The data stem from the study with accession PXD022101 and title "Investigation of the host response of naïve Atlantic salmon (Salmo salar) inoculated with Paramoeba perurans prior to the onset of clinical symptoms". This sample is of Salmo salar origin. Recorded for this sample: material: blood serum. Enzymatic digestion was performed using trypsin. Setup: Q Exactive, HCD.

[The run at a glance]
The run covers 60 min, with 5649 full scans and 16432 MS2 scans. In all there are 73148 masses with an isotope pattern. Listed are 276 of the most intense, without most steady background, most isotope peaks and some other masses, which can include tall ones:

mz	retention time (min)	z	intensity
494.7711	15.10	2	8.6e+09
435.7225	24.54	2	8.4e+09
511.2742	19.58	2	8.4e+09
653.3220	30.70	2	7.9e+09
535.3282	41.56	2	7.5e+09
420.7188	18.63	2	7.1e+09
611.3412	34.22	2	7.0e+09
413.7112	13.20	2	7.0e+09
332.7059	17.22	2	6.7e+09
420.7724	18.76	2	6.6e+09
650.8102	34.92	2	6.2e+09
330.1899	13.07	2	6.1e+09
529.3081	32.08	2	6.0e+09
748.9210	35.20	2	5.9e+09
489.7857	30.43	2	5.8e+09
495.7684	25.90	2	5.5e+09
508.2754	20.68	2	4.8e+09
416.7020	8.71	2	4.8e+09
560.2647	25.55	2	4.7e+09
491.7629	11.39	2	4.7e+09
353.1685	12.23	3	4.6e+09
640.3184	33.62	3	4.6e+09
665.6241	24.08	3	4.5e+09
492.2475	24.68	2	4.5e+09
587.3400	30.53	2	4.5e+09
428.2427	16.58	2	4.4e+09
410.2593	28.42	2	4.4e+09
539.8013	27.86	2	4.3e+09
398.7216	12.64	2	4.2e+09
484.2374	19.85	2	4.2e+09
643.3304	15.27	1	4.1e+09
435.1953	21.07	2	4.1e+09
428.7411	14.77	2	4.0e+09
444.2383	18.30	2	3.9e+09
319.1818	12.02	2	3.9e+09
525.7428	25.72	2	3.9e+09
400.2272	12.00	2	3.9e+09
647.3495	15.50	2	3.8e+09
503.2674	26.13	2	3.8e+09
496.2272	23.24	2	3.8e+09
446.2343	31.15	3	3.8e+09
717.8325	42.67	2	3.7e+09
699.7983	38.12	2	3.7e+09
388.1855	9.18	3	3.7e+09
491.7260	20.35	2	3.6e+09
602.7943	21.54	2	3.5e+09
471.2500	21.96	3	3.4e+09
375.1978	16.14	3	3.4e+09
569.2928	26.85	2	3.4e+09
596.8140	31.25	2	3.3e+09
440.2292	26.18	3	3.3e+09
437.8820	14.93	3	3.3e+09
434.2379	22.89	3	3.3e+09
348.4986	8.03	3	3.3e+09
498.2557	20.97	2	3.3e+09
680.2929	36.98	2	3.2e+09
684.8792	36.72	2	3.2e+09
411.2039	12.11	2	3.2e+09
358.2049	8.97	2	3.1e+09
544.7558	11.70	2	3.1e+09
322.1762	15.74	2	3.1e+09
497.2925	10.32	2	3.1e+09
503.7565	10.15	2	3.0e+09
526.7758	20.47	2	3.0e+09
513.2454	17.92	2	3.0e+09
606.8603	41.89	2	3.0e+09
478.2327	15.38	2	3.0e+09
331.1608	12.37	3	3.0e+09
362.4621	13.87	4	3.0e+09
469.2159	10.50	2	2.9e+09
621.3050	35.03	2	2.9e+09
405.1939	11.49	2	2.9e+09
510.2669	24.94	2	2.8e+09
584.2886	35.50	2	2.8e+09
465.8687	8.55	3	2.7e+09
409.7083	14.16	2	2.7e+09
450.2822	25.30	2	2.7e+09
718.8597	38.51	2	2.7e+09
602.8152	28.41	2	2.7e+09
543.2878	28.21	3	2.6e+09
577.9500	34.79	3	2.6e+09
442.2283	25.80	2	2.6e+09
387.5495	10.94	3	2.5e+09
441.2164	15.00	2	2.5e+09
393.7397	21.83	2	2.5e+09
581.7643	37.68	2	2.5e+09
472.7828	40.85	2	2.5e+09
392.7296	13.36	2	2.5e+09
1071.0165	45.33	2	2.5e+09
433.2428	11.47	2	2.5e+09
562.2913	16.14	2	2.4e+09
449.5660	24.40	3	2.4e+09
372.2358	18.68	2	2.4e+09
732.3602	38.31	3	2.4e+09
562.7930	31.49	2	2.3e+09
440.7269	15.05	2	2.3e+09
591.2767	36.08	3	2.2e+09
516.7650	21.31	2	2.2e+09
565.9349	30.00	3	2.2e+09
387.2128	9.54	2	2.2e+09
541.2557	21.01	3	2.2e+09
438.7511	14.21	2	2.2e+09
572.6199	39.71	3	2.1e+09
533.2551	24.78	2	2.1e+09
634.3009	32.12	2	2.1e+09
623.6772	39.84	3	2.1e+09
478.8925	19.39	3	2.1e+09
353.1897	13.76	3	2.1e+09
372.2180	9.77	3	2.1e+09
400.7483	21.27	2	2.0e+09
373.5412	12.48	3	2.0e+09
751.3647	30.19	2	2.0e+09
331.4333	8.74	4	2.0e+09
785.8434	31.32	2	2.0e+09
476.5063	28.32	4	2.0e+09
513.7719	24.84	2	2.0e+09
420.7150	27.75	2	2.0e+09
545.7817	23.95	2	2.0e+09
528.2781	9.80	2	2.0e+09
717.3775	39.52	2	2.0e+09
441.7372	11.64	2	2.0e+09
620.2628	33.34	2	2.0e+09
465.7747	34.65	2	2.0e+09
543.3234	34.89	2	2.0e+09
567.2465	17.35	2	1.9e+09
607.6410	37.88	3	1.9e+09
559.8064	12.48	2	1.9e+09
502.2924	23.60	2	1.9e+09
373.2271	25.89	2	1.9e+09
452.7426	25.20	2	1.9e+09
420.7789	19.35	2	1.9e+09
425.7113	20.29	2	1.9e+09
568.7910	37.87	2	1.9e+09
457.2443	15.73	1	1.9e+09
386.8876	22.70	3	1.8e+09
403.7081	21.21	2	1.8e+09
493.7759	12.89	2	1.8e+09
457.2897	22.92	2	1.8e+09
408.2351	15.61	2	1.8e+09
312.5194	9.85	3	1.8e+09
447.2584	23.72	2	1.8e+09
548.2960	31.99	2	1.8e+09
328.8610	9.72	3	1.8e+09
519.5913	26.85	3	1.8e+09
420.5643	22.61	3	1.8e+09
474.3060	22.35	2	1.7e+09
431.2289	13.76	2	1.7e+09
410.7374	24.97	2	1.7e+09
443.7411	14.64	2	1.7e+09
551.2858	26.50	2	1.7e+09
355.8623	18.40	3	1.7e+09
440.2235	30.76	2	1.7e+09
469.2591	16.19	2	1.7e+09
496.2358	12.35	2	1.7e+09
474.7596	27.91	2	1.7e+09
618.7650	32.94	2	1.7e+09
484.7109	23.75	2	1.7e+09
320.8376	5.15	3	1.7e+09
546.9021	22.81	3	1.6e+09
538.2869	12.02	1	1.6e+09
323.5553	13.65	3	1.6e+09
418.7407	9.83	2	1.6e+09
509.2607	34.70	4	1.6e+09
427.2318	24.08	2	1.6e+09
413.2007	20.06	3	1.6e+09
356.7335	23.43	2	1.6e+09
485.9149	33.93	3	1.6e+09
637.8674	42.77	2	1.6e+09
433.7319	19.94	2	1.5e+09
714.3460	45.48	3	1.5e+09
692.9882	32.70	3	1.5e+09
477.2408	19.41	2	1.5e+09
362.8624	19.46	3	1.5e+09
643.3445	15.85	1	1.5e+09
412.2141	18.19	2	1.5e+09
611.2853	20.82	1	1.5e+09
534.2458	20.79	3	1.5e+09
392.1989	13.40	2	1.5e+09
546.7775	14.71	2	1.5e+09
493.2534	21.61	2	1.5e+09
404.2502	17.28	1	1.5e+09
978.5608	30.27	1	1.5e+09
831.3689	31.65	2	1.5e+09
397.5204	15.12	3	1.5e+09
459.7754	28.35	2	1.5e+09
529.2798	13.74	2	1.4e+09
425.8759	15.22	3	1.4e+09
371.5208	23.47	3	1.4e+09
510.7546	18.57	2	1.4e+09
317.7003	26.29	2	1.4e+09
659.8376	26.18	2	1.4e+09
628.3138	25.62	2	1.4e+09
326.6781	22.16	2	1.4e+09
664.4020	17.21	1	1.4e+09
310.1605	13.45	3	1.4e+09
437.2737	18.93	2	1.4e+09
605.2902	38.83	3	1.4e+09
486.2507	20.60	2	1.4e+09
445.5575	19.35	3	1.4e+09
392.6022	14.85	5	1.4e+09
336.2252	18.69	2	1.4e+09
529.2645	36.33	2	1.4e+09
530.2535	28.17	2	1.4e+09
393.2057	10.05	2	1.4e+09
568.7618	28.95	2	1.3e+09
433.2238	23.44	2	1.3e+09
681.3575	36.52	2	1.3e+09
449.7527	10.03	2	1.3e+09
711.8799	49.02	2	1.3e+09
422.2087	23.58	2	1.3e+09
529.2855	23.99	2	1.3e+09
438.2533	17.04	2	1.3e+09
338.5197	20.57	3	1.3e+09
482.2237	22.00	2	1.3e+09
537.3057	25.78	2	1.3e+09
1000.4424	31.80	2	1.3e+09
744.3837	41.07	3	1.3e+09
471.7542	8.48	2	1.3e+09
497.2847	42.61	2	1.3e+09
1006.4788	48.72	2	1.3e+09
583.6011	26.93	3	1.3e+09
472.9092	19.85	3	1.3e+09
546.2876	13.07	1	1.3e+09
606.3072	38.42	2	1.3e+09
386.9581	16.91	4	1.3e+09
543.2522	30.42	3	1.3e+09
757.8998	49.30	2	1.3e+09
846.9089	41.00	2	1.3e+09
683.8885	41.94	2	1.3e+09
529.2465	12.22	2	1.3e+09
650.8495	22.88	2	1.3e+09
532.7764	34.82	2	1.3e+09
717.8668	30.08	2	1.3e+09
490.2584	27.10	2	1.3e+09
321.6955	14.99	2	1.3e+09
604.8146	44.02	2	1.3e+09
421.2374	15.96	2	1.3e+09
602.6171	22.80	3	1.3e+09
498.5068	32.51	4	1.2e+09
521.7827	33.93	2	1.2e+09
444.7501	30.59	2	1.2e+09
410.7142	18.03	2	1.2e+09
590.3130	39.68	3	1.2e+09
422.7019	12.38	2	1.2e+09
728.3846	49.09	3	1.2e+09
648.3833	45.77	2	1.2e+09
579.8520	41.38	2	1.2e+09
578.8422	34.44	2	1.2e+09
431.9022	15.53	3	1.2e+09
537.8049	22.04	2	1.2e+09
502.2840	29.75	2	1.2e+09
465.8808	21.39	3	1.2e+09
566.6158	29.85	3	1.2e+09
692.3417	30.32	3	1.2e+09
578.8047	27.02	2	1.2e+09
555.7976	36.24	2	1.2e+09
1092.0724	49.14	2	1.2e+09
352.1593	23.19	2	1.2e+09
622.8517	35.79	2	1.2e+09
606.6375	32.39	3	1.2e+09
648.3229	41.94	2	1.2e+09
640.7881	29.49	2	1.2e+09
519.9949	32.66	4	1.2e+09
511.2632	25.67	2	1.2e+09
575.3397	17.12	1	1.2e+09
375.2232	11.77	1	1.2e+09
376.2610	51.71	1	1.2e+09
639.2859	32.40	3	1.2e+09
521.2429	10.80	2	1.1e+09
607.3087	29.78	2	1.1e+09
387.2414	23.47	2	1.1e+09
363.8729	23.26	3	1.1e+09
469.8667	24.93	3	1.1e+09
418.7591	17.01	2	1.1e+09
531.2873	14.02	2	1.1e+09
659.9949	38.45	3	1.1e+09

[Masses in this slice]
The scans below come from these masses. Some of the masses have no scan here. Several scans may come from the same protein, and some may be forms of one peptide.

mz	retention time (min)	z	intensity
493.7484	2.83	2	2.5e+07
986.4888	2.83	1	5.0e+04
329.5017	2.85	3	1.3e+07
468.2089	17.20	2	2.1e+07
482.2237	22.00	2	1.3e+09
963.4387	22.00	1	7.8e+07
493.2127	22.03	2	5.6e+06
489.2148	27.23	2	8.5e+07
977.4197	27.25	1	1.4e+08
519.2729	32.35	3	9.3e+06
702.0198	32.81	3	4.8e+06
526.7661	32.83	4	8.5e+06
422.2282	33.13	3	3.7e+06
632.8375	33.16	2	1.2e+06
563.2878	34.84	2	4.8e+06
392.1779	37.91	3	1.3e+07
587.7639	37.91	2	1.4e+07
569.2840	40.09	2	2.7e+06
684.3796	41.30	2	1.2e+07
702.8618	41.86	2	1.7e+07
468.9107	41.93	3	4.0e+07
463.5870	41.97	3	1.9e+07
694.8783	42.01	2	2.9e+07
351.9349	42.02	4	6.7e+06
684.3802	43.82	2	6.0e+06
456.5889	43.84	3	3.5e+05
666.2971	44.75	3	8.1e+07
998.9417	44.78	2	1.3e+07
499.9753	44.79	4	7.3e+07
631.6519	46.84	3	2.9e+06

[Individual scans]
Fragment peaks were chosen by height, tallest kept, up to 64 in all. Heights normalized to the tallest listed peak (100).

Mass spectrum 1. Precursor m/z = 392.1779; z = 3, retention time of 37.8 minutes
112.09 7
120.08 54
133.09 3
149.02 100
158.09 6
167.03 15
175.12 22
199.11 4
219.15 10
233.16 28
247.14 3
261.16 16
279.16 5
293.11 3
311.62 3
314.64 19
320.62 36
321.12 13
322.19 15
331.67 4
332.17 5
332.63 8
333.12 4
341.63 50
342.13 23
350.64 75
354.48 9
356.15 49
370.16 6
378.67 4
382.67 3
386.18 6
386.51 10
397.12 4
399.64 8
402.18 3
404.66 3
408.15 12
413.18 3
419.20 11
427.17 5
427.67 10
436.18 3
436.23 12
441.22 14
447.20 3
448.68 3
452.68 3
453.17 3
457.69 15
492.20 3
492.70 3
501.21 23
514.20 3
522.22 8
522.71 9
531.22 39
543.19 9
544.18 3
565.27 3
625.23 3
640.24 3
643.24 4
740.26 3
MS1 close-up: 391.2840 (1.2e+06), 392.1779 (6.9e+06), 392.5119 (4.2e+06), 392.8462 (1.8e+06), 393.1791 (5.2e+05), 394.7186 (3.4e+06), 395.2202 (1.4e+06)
Best hit: LFVDPENFR and a calcium ion in place of two protons (+37.947 Da), position not fixed by the fragments, probability 0.90
Matched peaks: Imm-R-NH3 at 112.09, Imm-F at 120.08, y1-NH3 at 158.09, y1 at 175.12, a2 at 233.16, b2 at 261.16, y2 at 322.19, y5++ at 331.67, y8+++ at 354.48, precursor-H2O+++ at 386.18, precursor-NH3+++ at 386.51, y6-NH3++ at 399.64, y6++ at 408.15, y3-NH3 at 419.20, y3 at 436.23, y7-H2O++ at 448.68, y7++ at 457.69, y8-H2O++ at 522.22, y8-NH3++ at 522.71, y8++ at 531.22, y4 at 565.27

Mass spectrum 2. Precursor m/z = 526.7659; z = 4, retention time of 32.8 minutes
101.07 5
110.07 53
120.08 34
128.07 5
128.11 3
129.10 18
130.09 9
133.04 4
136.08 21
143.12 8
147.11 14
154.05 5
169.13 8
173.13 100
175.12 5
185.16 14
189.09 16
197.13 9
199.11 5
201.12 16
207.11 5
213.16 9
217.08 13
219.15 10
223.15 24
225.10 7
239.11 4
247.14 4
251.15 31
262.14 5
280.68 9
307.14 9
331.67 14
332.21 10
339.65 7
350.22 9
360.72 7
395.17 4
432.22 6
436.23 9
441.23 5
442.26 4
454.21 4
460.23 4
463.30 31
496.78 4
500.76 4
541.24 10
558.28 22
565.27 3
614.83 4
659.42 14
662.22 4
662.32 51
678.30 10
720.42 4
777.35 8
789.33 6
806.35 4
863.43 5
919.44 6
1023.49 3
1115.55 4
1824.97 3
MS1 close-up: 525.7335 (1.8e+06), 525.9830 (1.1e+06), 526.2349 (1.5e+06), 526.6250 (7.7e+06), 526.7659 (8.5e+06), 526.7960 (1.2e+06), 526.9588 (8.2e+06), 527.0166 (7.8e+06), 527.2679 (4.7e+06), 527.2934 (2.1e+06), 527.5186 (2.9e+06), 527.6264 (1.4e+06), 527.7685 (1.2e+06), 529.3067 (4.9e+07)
Against scan 1, the neutral mass is about 929.52 Da heavier. The peaks in common include scan 1's y1, y3, y4 and y5++.
Best hit: SLSETHANKLFVDPENFR, probability 0.90
Matched peaks: Imm-H at 110.07, Imm-F at 120.08, a2 at 173.13, y1 at 175.12, b2 at 201.12, y5++ at 331.67, y3 at 436.23, y4 at 565.27, y5 at 662.32, y6 at 777.35, y8 at 1023.49
Further peaks fit a co-eluting peptide: HLVLPVIQHSFC[+57.0215]K, charge 3, m/z 526.62; its peaks: y1 at 147.11, b2 at 251.15, y2 at 307.14, b3 at 350.22, y3 at 454.21, b4 at 463.30, y4 at 541.24, b6 at 659.42, y5 at 678.30, y7 at 919.44

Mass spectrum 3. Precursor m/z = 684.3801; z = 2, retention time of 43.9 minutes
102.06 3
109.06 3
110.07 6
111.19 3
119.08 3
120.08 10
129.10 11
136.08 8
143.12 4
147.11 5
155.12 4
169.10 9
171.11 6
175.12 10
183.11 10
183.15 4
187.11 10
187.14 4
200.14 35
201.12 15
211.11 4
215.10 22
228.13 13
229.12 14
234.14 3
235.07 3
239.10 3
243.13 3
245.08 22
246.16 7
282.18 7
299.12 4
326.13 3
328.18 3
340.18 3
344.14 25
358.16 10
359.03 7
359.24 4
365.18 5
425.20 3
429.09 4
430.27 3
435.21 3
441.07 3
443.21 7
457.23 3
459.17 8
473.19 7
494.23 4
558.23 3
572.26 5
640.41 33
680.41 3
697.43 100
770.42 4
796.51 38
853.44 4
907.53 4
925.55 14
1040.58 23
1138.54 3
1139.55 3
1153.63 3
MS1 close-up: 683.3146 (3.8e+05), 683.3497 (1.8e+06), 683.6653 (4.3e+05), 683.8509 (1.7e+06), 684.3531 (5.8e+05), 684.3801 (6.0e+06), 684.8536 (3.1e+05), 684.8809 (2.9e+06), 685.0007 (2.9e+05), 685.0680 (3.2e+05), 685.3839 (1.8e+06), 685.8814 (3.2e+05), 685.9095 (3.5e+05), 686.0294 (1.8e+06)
Best hit: VDIN[+0.9840]EVGPLALAR, probability 0.99
Matched peaks: Imm-E at 102.06, y1 at 175.12, a2 at 187.11, internal DI-CO at 201.12, b2 at 215.10, internal DI at 229.12, internal N[+0.9840]E at 245.08, y2 at 246.16, internal PLA at 282.18, b3 at 328.18, internal DIN[+0.9840] at 344.14, internal IN[+0.9840]E at 358.16, y3 at 359.24, b4-H2O at 425.20, y4 at 430.27, b4 at 443.21, internal IN[+0.9840]EV at 457.23, internal DIN[+0.9840]E at 473.19, b5 at 572.26, y6 at 640.41, y7-NH3 at 680.41, y7 at 697.43, y8 at 796.51, y9-H2O at 907.53, y9 at 925.55, y10 at 1040.58

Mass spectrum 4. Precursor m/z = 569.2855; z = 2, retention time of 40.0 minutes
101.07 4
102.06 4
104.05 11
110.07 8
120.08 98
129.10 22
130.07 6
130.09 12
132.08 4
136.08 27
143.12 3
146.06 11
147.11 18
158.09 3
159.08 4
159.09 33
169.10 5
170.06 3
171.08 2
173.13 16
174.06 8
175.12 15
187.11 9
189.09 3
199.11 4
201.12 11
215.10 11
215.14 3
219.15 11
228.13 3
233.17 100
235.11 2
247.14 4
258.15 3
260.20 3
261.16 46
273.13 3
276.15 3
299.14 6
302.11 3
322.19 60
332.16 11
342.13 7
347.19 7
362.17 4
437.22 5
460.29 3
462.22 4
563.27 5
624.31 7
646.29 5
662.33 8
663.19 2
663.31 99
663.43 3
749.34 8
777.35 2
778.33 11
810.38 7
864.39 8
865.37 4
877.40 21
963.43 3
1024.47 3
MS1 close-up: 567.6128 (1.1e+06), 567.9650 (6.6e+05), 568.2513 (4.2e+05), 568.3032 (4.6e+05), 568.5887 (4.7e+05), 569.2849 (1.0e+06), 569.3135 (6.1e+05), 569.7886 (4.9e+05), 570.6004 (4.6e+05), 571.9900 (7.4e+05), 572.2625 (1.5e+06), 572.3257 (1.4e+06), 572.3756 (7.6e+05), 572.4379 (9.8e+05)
Against scan 1, this peptide measures about 36.96 Da lighter. Shared peaks include scan 1's b2, y1 and y2.
Best hit: LFVDPEN[+0.9840]FR, probability 0.99
Matched peaks: Imm-E at 102.06, Imm-F at 120.08, y1-NH3 at 158.09, y1 at 175.12, internal VD-CO at 187.11, internal VD at 215.10, internal FV-CO at 219.15, a2 at 233.17, internal FV at 247.14, b2 at 261.16, y2 at 322.19, y5++ at 332.16, internal DPE at 342.13, internal FVD at 362.17, y3 at 437.22, y5-NH3 at 646.29, y5 at 663.31, y6 at 778.33, y7 at 877.40, y8 at 1024.47

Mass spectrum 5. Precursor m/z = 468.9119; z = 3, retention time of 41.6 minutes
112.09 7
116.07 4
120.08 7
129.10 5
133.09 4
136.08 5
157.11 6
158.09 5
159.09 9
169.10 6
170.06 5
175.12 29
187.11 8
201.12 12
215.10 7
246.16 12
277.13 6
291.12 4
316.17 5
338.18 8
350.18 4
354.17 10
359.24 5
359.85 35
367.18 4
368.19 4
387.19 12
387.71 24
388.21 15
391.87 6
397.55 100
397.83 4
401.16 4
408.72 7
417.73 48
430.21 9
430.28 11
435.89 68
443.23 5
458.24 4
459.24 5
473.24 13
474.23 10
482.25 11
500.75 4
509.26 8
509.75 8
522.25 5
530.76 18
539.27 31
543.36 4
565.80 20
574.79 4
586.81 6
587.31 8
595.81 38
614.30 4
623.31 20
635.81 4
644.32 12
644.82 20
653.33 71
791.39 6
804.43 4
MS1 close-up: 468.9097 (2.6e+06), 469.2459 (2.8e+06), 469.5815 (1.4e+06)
Best hit: unknown

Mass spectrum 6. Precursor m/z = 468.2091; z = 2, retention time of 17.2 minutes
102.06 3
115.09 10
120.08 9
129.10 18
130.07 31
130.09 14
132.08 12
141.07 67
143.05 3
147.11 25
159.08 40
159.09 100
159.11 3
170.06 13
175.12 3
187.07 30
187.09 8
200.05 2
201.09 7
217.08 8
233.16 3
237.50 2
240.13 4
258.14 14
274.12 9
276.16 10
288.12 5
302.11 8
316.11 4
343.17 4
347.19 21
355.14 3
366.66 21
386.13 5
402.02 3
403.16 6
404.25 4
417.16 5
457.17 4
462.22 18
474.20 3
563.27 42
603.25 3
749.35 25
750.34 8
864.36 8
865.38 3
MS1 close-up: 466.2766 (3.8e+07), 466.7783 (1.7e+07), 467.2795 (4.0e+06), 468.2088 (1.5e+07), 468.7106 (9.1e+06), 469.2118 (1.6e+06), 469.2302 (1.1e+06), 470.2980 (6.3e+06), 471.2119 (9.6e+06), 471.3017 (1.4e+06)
Best hit: ADWTDAEK, probability 0.99
Matched peaks: Imm-E at 102.06, y1-H2O at 129.10, y1-NH3 at 130.09, y1 at 147.11, a2 at 159.08, Imm-W at 159.09, b2 at 187.07, internal AE at 201.09, internal TD at 217.08, y2-H2O at 258.14, internal DW-CO at 274.12, y2 at 276.16, internal TDA at 288.12, internal DW at 302.11, internal DAE at 316.11, y3 at 347.19, b3-H2O at 355.14, y6-NH3++ at 366.66, internal DWT at 403.16, internal TDAE at 417.16, y4 at 462.22, b4 at 474.20, y5 at 563.27, y6 at 749.35

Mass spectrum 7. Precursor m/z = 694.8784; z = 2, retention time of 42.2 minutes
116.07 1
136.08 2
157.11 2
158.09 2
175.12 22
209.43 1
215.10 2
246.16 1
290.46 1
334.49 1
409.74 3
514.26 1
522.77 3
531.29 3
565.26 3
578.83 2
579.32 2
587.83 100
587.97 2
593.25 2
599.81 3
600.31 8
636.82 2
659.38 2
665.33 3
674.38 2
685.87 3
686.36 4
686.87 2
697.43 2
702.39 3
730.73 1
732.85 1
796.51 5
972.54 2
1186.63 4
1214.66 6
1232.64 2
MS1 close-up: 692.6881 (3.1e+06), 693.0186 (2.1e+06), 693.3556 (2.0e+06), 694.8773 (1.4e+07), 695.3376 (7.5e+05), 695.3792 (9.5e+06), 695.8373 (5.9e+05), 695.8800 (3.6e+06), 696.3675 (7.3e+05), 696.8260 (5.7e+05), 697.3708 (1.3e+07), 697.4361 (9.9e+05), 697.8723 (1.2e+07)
Relative to scan 3, this peptide measures about 21.00 Da heavier. Shared peaks include that scan's b2, y1, y2, y7 and y8. Shifted by that mass: scan 3's b5 to 593.25.
Best hit: VDINEVGPLALAR and a sodium ion in place of a proton (+21.982 Da), position not fixed by the fragments, probability 0.90
Matched peaks: y1-H2O at 157.11, y1-NH3 at 158.09, y1 at 175.12, b2 at 215.10, y2 at 246.16, y10-NH3++ at 522.77, y10++ at 531.29, a5 at 565.26, y11-H2O++ at 578.83, y11-NH3++ at 579.32, y11++ at 587.83, b5 at 593.25, y12-NH3++ at 636.82, precursor-H2O++ at 685.87, y7 at 697.43, y8 at 796.51

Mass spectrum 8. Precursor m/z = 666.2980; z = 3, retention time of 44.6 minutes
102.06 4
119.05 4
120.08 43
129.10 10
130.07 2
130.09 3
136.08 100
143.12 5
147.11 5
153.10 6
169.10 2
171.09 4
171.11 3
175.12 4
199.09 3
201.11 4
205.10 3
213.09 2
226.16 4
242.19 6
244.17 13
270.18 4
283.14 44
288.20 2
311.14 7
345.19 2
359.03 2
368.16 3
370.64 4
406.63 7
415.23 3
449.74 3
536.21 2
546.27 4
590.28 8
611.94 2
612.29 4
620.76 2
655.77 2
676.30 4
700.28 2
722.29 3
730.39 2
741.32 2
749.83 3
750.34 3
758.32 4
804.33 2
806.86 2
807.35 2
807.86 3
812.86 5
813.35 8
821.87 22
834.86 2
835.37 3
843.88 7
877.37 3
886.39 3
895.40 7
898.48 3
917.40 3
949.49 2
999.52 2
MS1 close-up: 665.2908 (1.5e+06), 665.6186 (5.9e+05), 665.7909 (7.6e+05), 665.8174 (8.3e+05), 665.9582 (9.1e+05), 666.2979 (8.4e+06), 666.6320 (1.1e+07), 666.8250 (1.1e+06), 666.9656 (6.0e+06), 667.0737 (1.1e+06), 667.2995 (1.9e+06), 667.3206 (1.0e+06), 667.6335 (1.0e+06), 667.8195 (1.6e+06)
Best hit: YFGSFGDVSTPAAIMGNPK with a calcium ion in place of two protons (+37.947 Da); the site is not settled, probability 0.90
Matched peaks: Imm-F at 120.08, y1-H2O at 129.10, y1-NH3 at 130.09, Imm-Y at 136.08, y1 at 147.11, internal PA at 169.10, y3-NH3++ at 171.09, internal FG at 205.10, y2-H2O at 226.16, y2 at 244.17, a2 at 283.14, b2 at 311.14, b3 at 368.16, y4 at 415.23, y9++ at 449.74, y5 at 546.27, y7 at 730.39, y16-NH3++ at 806.86, y17-H2O++ at 834.86, y17-NH3++ at 835.37, y17++ at 843.88, y9 at 898.48, y18++ at 917.40, y10 at 999.52

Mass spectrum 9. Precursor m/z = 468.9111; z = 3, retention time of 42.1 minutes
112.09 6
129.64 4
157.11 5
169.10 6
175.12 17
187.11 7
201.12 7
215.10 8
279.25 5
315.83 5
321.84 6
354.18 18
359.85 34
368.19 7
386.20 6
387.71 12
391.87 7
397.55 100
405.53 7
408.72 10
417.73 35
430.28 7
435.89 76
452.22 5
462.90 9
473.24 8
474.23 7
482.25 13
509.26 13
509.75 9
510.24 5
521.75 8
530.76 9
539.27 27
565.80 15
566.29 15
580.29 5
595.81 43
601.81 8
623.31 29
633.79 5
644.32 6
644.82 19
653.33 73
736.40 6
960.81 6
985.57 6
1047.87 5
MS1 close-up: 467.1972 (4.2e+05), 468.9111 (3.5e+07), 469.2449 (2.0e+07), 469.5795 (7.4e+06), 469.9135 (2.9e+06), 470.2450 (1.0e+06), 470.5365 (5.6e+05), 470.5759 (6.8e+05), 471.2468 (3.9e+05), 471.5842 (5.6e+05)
Best hit: none found

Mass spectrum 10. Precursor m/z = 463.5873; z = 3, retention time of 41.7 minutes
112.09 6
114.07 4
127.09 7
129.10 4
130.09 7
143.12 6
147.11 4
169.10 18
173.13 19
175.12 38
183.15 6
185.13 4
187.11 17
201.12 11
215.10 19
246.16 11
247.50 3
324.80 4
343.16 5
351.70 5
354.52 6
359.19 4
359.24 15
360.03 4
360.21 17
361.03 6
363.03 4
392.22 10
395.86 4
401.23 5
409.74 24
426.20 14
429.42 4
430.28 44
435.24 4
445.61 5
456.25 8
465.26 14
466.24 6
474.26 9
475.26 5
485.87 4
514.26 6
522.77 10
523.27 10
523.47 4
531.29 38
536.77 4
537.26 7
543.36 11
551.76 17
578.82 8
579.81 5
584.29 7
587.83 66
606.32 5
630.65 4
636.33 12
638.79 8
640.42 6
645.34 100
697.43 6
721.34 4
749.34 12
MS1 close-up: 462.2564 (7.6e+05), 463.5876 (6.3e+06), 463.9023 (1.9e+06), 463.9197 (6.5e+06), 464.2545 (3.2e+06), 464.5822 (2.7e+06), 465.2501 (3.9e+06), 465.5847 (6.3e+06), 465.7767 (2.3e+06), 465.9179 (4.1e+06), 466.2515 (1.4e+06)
The same neutral mass as scan 7, in a different charge state and at about the same time. The peaks in common include scan 7's b2, y1, y2, y7, y10++ and y11++.
Best hit: VDINEVGPLALAR plus a sodium ion in place of a proton (+21.982 Da), site not determined, probability 0.90
Matched peaks: Imm-R-NH3 at 112.09, y1 at 175.12, internal LA at 185.13, a2 at 187.11, b2 at 215.10, y2 at 246.16, y3 at 359.24, y4 at 430.28, y9-H2O++ at 465.26, y9++ at 474.26, y10-NH3++ at 522.77, y10-NH3++ isotope at 523.27, y10++ at 531.29, y5 at 543.36, y11-H2O++ at 578.82, y11++ at 587.83, y12-H2O++ at 636.33, y6 at 640.42, y12++ at 645.34, y7 at 697.43, a7 at 721.34, b7 at 749.34

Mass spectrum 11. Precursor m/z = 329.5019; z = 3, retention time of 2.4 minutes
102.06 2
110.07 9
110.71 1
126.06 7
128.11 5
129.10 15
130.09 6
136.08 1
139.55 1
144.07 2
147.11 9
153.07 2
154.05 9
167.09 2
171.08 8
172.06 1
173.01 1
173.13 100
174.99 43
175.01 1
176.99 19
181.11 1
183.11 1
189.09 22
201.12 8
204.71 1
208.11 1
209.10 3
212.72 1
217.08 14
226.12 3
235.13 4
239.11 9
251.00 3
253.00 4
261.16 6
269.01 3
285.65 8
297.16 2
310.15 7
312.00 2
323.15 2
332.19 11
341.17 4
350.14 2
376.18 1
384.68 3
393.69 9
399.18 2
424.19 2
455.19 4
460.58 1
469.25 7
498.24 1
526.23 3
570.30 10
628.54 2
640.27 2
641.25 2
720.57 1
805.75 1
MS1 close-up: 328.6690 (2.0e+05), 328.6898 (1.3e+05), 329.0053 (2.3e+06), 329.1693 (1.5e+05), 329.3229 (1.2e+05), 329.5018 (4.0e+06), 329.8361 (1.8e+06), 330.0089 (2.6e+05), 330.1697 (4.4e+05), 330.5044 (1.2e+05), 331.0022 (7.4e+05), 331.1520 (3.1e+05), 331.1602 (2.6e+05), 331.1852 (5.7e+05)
Best hit: SLSETHANK, probability 0.99
Matched peaks: Imm-E at 102.06, Imm-H at 110.07, y1-H2O at 129.10, y1-NH3 at 130.09, y1 at 147.11, a2 at 173.13, internal HA-CO at 181.11, b2-H2O at 183.11, internal SE-CO at 189.09, b2 at 201.12, internal HA at 209.10, internal SE at 217.08, y4++ at 235.13, internal TH at 239.11, y2 at 261.16, y5++ at 285.65, internal THA at 310.15, internal HAN at 323.15, y3 at 332.19, y6-H2O++ at 341.17, y7-H2O++ at 384.68, y7++ at 393.69, b4-H2O at 399.18, internal THAN at 424.19, internal SETH at 455.19, y4 at 469.25, y5 at 570.30

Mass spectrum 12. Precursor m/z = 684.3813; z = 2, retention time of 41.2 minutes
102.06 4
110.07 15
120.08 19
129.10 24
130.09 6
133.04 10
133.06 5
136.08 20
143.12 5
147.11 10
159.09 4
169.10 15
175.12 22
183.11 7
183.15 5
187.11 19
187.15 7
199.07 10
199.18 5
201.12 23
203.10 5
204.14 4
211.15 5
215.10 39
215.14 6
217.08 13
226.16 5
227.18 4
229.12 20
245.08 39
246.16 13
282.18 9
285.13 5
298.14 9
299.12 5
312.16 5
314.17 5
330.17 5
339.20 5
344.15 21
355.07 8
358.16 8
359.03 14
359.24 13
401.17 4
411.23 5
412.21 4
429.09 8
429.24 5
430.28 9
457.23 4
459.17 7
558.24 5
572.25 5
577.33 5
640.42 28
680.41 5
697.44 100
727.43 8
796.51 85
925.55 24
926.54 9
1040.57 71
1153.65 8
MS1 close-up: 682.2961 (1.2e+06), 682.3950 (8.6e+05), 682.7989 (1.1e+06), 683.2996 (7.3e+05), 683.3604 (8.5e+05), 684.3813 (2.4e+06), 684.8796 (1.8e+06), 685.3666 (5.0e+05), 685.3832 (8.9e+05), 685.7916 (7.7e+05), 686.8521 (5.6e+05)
Same precursor as scan 3, but 3 min earlier. Shared peaks include that scan's y2, y3, y4, y6, y7, y8, y9 and y10.
Best hit: VDIN[+0.9840]EVGPLALAR, probability 0.99
Matched peaks: Imm-E at 102.06, y1 at 175.12, internal PL-CO at 183.15, a2 at 187.11, internal DI-CO at 201.12, internal PL at 211.15, b2 at 215.10, internal N[+0.9840]E-CO at 217.08, internal DI at 229.12, internal N[+0.9840]E at 245.08, y2 at 246.16, internal PLA at 282.18, internal GPLA at 339.20, internal DIN[+0.9840] at 344.15, internal IN[+0.9840]E at 358.16, y3 at 359.24, internal N[+0.9840]EVG at 401.17, y4 at 430.28, internal IN[+0.9840]EV at 457.23, b5 at 572.25, y11++ at 577.33, y6 at 640.42, y7-NH3 at 680.41, y7 at 697.44, y8 at 796.51, y9 at 925.55, y10 at 1040.57, y11 at 1153.65

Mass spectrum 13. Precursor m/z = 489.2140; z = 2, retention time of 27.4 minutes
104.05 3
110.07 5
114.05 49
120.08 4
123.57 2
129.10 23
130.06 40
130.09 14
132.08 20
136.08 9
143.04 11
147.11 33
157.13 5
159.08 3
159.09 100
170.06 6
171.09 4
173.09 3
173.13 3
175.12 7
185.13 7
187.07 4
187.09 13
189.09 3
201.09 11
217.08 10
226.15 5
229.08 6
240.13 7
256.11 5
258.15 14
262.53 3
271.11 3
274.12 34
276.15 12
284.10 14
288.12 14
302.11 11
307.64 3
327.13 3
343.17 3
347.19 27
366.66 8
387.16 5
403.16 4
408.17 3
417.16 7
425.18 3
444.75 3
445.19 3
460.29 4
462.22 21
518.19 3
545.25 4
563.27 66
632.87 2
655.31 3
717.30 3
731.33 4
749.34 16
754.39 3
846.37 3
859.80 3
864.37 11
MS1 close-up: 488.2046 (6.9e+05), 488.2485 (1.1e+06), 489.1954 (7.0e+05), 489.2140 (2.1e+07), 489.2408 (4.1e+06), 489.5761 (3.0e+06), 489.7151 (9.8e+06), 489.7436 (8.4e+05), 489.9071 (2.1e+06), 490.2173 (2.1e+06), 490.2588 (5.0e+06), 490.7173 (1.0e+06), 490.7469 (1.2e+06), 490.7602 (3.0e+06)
Relative to scan 6, the neutral mass is about 42.01 Da heavier. The peaks in common include that scan's y1, y2, y3, y4, y5 and y6. Moved by the same mass: that scan's b2 to 229.08.
Best hit: [+42.0106]-ADWTDAEK, probability 0.99
Matched peaks: b1 at 114.05, y1-H2O at 129.10, y1-NH3 at 130.09, y1 at 147.11, Imm-W at 159.09, internal DA at 187.07, internal TD-CO at 189.09, a2 at 201.09, internal TD at 217.08, b2 at 229.08, y2-H2O at 258.15, internal DW-CO at 274.12, y2 at 276.15, internal TDA at 288.12, internal DW at 302.11, y3 at 347.19, y6-NH3++ at 366.66, internal DWT at 403.16, internal TDAE at 417.16, y4-NH3 at 445.19, y4 at 462.22, internal DWTD at 518.19, y5-H2O at 545.25, y5 at 563.27, y6-H2O at 731.33, y6 at 749.34, y7-H2O at 846.37, y7 at 864.37

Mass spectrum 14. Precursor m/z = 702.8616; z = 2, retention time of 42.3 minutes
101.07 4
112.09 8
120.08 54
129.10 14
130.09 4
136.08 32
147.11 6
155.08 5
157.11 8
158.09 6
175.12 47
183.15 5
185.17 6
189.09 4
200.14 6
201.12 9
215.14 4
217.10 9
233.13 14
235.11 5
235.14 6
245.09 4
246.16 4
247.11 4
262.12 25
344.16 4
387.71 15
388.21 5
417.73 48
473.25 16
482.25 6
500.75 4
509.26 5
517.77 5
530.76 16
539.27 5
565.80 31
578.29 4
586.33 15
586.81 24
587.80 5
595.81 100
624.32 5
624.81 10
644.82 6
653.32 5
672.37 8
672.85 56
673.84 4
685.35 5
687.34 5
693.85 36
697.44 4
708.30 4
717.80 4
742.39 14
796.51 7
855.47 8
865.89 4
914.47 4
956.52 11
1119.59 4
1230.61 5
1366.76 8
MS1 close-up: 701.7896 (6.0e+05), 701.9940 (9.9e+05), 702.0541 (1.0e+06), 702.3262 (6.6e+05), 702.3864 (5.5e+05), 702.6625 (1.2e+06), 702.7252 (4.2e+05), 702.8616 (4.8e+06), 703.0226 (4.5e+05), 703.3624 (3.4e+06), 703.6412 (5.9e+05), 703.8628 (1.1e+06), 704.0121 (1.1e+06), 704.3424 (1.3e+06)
Relative to scan 7, this peptide measures about 15.97 Da heavier. Recurring here: scan 7's y1, y2, y7 and y8. Shifted by that mass, divided by the ion's charge: that scan's y10++ to 539.27, y11++ to 595.81.
Best hit: VDINEVGPLALAR, carrying a calcium ion in place of two protons (+37.947 Da) at an undetermined site, probability 0.90
Matched peaks: Imm-R-NH3 at 112.09, y1-H2O at 157.11, y1-NH3 at 158.09, y1 at 175.12, y2 at 246.16, y9-H2O++ at 473.25, y9++ at 482.25, y10-NH3++ at 530.76, y10++ at 539.27, y11-H2O++ at 586.81, y11++ at 595.81, y12-NH3++ at 644.82, y12++ at 653.32, precursor-H2O++ at 693.85, y7 at 697.44, b6 at 708.30, y8 at 796.51, b12 at 1230.61

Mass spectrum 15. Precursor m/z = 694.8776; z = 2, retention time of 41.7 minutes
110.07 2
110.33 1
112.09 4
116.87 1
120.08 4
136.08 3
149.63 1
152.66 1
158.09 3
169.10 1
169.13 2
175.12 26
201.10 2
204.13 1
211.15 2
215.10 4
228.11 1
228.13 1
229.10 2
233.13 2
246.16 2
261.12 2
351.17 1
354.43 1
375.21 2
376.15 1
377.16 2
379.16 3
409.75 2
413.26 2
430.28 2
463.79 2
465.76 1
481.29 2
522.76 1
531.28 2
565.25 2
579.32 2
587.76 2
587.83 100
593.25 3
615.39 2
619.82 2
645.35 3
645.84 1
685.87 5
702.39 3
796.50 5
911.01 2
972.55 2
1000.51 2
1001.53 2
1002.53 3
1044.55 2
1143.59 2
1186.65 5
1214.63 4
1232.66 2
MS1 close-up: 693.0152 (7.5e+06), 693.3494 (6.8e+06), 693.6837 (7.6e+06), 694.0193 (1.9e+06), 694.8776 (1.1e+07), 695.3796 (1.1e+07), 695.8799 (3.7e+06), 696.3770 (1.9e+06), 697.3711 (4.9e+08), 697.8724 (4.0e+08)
The same neutral mass as scan 10, at another charge and at about the same time. The peaks in common include scan 10's b2, y1, y2, y4, y10++, y11++ and y12++.
Best hit: VDINEVGPLALAR + a sodium ion in place of a proton (+21.982 Da) (site open), probability 0.90
Matched peaks: Imm-R-NH3 at 112.09, y1-NH3 at 158.09, y1 at 175.12, internal PL at 211.15, b2 at 215.10, internal IN at 228.13, y2 at 246.16, internal INE[+21.9819] at 379.16, y4 at 430.28, y9-NH3++ at 465.76, y10++ at 531.28, a5 at 565.25, y11-NH3++ at 579.32, y11++ at 587.83, b5 at 593.25, y12++ at 645.35, precursor-H2O++ at 685.87, y8 at 796.50, y10-NH3 at 1044.55, b11 at 1143.59, b12 at 1214.63

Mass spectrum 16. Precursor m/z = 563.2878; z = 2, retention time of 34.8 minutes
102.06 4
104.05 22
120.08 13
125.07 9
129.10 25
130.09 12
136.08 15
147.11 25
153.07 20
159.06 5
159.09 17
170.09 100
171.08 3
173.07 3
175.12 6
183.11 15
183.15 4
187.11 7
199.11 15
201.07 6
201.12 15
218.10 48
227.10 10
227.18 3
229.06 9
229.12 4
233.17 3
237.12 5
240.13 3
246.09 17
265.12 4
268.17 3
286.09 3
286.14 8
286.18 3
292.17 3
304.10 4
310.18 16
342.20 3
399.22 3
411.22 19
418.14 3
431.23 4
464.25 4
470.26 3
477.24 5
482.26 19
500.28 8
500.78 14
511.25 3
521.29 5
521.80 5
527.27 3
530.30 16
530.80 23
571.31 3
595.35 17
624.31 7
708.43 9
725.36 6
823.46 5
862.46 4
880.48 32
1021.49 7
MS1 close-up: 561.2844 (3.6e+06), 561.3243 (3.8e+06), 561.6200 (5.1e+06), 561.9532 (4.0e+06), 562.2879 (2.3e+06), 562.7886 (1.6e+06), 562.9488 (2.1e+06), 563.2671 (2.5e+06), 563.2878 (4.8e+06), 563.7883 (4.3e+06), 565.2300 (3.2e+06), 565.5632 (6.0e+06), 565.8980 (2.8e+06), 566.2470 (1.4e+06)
Best hit: NMGN[+0.9840]ILATYK, probability 0.90
Matched peaks: Imm-M at 104.05, y1-H2O at 129.10, y1-NH3 at 130.09, Imm-Y at 136.08, y1 at 147.11, a2 at 218.10, b2-NH3 at 229.06, b2 at 246.09, internal LAT-H2O at 268.17, b3-NH3 at 286.09, internal GN[+0.9840]I at 286.14, internal LAT at 286.18, y2-H2O at 292.17, internal MGN[+0.9840] at 304.10, y2 at 310.18, internal N[+0.9840]IL at 342.20, internal GN[+0.9840]IL at 399.22, y3 at 411.22, b4 at 418.14, y4-H2O at 464.25, y4 at 482.26, y5 at 595.35, y6 at 708.43, y7 at 823.46, y8-H2O at 862.46, y8 at 880.48

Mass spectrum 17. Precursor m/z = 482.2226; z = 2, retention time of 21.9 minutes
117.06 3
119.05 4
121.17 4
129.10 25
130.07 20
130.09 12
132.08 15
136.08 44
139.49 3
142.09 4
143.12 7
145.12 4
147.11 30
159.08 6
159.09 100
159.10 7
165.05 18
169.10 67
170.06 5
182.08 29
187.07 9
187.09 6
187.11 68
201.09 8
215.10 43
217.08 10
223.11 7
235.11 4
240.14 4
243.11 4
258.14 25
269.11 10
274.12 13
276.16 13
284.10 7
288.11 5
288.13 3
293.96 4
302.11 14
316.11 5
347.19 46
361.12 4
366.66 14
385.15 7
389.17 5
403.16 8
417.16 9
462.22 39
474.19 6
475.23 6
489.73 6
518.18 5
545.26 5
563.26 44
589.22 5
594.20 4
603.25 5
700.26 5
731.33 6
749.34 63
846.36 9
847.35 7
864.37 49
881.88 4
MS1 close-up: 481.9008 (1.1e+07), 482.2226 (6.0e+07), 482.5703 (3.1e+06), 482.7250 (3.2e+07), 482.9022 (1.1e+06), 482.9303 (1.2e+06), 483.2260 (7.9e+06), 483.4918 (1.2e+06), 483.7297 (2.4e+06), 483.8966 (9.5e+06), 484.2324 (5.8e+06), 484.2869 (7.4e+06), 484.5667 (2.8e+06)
Best hit: VDWTDAEK, probability 0.99
Matched peaks: y1-H2O at 129.10, y1-NH3 at 130.09, y1 at 147.11, internal DA-CO at 159.08, Imm-W at 159.09, internal DA at 187.07, a2 at 187.11, internal AE at 201.09, b2 at 215.10, internal TD at 217.08, y2-H2O at 258.14, internal DW-CO at 274.12, y2 at 276.16, internal WT at 288.13, internal DW at 302.11, internal DAE at 316.11, y3 at 347.19, y6-NH3++ at 366.66, internal DWT-H2O at 385.15, internal DWT at 403.16, internal TDAE at 417.16, y4 at 462.22, internal WTDA at 474.19, internal DWTD at 518.18, y5-H2O at 545.26, y5 at 563.26, y6-H2O at 731.33, y6 at 749.34, y7-H2O at 846.36, y7-NH3 at 847.35, y7 at 864.37

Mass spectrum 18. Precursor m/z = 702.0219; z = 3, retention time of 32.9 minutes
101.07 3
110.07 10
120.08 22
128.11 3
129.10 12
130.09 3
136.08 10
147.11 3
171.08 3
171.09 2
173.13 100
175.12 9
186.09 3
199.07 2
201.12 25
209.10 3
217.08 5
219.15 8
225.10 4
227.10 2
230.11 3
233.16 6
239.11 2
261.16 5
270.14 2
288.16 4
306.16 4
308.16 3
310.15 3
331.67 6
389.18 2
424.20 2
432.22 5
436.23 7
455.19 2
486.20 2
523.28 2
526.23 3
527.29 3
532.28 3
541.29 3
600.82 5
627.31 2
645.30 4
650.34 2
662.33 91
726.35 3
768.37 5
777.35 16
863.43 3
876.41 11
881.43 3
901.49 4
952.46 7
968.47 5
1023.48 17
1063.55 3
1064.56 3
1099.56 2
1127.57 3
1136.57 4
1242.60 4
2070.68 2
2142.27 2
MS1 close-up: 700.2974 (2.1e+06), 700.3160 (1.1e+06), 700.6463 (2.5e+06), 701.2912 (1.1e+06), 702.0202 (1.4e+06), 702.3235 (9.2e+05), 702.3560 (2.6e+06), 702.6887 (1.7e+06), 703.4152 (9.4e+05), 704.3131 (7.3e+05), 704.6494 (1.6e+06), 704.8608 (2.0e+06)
Same neutral mass as scan 2, at another charge and at about the same time. The peaks in common include scan 2's b2, y1, y3, y5, y5++, y6 and y8.
Best hit: SLSETHANKLFVDPENFR, probability 0.99
Matched peaks: Imm-H at 110.07, Imm-F at 120.08, a2 at 173.13, y1 at 175.12, internal AN at 186.09, internal SE-H2O at 199.07, b2 at 201.12, internal HA at 209.10, internal SE at 217.08, internal PE at 227.10, internal LF-CO at 233.16, internal TH at 239.11, internal LF at 261.16, b3-H2O at 270.14, b3 at 288.16, internal THA at 310.15, y5++ at 331.67, y6++ at 389.18, internal THAN at 424.20, y3 at 436.23, internal SETH at 455.19, b10-H2O++ at 532.28, b10++ at 541.29, y5-NH3 at 645.30, y5 at 662.33, b7 at 726.35, y6 at 777.35, y7 at 876.41, y16++ at 952.46, b9 at 968.47, y8 at 1023.48, b10-H2O at 1063.55, b10-H2O isotope at 1064.56, y9 at 1136.57

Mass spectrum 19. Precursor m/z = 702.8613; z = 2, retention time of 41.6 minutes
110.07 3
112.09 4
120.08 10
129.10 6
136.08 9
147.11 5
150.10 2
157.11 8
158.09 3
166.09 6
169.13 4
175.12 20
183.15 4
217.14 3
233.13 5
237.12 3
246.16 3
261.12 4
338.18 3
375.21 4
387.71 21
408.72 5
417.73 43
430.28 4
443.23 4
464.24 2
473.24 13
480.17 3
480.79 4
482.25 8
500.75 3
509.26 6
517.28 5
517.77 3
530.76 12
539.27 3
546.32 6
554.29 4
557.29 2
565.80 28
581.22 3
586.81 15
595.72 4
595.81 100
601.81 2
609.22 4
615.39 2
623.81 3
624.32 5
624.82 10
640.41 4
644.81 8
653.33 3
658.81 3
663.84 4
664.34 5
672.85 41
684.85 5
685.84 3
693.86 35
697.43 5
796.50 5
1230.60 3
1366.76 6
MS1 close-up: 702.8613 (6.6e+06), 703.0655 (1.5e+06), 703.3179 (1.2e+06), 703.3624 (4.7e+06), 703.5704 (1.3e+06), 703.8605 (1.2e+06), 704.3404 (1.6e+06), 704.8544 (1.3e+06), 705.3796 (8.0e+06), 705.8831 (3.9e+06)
Best hit: none found

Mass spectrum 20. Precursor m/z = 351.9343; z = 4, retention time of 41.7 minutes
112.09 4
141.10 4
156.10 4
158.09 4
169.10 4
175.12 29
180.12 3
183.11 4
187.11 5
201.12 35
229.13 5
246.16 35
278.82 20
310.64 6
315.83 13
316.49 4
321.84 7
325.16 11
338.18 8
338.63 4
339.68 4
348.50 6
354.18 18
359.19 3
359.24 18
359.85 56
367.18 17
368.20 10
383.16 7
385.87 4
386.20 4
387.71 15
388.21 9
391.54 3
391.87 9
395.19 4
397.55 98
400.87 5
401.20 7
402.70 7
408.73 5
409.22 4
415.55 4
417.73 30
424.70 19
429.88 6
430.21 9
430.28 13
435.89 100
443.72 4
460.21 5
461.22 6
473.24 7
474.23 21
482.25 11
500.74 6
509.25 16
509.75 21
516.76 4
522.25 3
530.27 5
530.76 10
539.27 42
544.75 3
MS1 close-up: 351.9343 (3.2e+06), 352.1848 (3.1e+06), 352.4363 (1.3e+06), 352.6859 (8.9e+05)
Best hit: not identified

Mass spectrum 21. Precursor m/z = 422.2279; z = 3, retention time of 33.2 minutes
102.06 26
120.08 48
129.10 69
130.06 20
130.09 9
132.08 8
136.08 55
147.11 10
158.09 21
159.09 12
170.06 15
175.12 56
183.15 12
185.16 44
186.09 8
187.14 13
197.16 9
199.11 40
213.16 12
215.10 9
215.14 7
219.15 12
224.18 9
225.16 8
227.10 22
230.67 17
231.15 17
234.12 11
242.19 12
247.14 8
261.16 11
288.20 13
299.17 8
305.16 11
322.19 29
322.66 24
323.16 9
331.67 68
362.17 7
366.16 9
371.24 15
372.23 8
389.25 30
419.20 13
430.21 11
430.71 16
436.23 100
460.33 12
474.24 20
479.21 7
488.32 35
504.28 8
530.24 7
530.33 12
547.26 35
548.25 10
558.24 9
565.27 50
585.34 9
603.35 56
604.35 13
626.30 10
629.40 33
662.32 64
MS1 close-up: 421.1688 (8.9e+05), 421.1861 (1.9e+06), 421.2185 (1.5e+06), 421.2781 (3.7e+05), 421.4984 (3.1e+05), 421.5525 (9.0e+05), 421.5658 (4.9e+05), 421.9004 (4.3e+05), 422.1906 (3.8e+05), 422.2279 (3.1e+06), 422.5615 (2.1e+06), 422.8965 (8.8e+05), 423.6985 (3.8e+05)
Relative to scan 2, this peptide measures about 839.37 Da lighter. The peaks in common include that scan's y1, y3, y4, y5 and y5++.
Best hit: KLFVDPENFR, probability 0.99
Matched peaks: Imm-E at 102.06, Imm-F at 120.08, y1-NH3 at 158.09, y1 at 175.12, internal PE-CO at 199.11, internal VD at 215.10, internal FV-CO at 219.15, b2-H2O at 224.18, b2-NH3 at 225.16, internal PE at 227.10, b2 at 242.19, internal FV at 247.14, internal LF at 261.16, y2-NH3 at 305.16, y2 at 322.19, y5-H2O++ at 322.66, y5++ at 331.67, internal FVD at 362.17, b3-H2O at 371.24, b3-NH3 at 372.23, b3 at 389.25, y3-NH3 at 419.20, y3 at 436.23, b4 at 488.32, y4-H2O at 547.26, y4 at 565.27, b5-H2O at 585.34, b5 at 603.35, y5 at 662.32

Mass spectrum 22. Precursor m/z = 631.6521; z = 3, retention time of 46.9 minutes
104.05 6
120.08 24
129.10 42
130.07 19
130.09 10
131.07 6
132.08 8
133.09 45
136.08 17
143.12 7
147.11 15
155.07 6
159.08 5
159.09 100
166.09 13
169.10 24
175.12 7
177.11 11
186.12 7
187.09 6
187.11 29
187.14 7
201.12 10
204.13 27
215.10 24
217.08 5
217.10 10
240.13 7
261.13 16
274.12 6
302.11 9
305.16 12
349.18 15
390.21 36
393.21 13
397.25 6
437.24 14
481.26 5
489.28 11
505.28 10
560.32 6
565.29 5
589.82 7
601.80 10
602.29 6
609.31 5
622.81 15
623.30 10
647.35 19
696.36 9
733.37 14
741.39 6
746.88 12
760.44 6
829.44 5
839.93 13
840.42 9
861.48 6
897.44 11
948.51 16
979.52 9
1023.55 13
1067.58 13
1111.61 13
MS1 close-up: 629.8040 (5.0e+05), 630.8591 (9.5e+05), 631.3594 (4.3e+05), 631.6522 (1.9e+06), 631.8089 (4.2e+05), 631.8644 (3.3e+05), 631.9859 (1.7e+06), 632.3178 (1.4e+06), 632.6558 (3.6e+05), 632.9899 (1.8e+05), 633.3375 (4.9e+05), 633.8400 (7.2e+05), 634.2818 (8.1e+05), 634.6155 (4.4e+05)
Best hit: VDWTDAEKSTISAVWGK, probability 0.99
Matched peaks: y1-H2O at 129.10, y1-NH3 at 130.09, y1 at 147.11, Imm-W at 159.09, y2-H2O at 186.12, a2 at 187.11, y2 at 204.13, b2 at 215.10, y3 at 390.21, y4 at 489.28, y5 at 560.32, y6 at 647.35, y13++ at 696.36, y14++ at 746.88, y7 at 760.44, y15++ at 839.93, y8 at 861.48, y16++ at 897.44, y9 at 948.51

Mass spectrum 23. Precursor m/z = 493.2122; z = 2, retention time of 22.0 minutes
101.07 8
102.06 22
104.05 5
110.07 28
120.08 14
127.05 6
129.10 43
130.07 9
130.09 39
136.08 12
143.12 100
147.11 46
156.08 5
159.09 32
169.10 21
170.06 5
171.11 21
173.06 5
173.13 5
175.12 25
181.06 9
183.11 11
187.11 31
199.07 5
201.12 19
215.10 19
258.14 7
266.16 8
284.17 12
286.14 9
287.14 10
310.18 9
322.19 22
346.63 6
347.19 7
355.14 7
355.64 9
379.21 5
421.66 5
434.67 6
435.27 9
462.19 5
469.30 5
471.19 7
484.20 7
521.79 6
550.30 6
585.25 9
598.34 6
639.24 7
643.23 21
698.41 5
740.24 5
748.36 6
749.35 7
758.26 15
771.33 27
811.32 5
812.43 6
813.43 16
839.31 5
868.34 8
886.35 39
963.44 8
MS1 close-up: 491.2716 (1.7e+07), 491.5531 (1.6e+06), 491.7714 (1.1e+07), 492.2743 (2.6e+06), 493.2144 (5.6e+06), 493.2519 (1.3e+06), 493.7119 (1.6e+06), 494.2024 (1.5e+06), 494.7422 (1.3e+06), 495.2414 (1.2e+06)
Against scan 17, the neutral mass is about 21.98 Da heavier. Recurring here: that scan's b2, y1 and y3. Shifted by that mass: that scan's y4 to 484.20, y5 to 585.25, y6 to 771.33, y7 to 886.35.
Best hit: VDWTDAEK and a sodium ion in place of a proton (+21.982 Da), position not fixed by the fragments, probability 0.90
Matched peaks: Imm-E at 102.06, y1-H2O at 129.10, y1-NH3 at 130.09, y1 at 147.11, Imm-W at 159.09, a2 at 187.11, b2 at 215.10, y2-H2O at 258.14, y3 at 347.19, y7-H2O++ at 434.67, y4 at 484.20, y5 at 585.25, b5 at 639.24, y6 at 771.33, a7 at 811.32, b7 at 839.31, y7-H2O at 868.34, y7 at 886.35

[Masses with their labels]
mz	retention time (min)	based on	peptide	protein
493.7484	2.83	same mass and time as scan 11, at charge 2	SLSETHANK	a variant or close relative of HBB1
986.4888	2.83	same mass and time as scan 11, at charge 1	SLSETHANK	a variant or close relative of HBB1
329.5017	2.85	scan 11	SLSETHANK	a variant or close relative of HBB1
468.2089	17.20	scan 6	ADWTDAEK	a variant or close relative of HBB1
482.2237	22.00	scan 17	VDWTDAEK	HBB1 (or a close relative)
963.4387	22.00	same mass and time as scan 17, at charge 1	VDWTDAEK	HBB1 (or a close relative)
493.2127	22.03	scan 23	VDWTDAEK with a sodium ion in place of a proton (+21.982 Da) (unlocalised)	HBB1 (or a close relative)
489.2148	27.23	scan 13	[+42.0106]-ADWTDAEK	a variant or close relative of HBB1
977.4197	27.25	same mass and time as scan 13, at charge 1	[+42.0106]-ADWTDAEK	a variant or close relative of HBB1
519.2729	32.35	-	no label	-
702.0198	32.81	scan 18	SLSETHANKLFVDPENFR	a variant or close relative of HBB1
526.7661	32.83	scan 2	SLSETHANKLFVDPENFR	a variant or close relative of HBB1
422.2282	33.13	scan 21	KLFVDPENFR	a variant or close relative of HBB1
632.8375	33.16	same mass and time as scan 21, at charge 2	KLFVDPENFR	a variant or close relative of HBB1
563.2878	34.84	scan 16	NMGN[+0.9840]ILATYK	HBB1 (or a close relative)
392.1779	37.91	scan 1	LFVDPENFR and a calcium ion in place of two protons (+37.947 Da), position not fixed by the fragments	a variant or close relative of HBB1
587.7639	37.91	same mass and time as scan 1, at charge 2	LFVDPENFR with a calcium ion in place of two protons (+37.947 Da) (unlocalised)	a variant or close relative of HBB1
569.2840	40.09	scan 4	LFVDPEN[+0.9840]FR	a variant or close relative of HBB1
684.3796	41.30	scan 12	VDIN[+0.9840]EVGPLALAR	HBB1 (or a close relative)
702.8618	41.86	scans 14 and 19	VDINEVGPLALAR plus a calcium ion in place of two protons (+37.947 Da), site not determined	HBB1 (or a close relative)
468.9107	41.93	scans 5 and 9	no label	-
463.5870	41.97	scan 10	VDINEVGPLALAR plus a sodium ion in place of a proton (+21.982 Da), site not determined	HBB1 (or a close relative)
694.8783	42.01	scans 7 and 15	VDINEVGPLALAR and a sodium ion in place of a proton (+21.982 Da), position not fixed by the fragments	HBB1 (or a close relative)
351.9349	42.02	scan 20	no label	-
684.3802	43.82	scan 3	VDIN[+0.9840]EVGPLALAR	HBB1 (or a close relative)
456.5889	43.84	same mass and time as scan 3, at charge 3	VDIN[+0.9840]EVGPLALAR	HBB1 (or a close relative)
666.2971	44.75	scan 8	YFGSFGDVSTPAAIMGNPK and a calcium ion in place of two protons (+37.947 Da), position not fixed by the fragments	HBB1 (or a close relative)
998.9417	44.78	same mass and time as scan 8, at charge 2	YFGSFGDVSTPAAIMGNPK with a calcium ion in place of two protons (+37.947 Da) (unlocalised)	HBB1 (or a close relative)
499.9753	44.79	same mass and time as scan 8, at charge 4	YFGSFGDVSTPAAIMGNPK with a calcium ion in place of two protons (+37.947 Da); the site is not settled	HBB1 (or a close relative)
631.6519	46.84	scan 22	VDWTDAEKSTISAVWGK	HBB1 (or a close relative)

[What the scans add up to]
- Scans 1, 2, 3, 4, 6, 7, 8, 10, 11, 12, 13, 14, 15, 16, 17, 18, 21, 22 and 23: 10 peptides of Hemoglobin subunit beta-1 (HBB1, C0H824) or of its close relatives.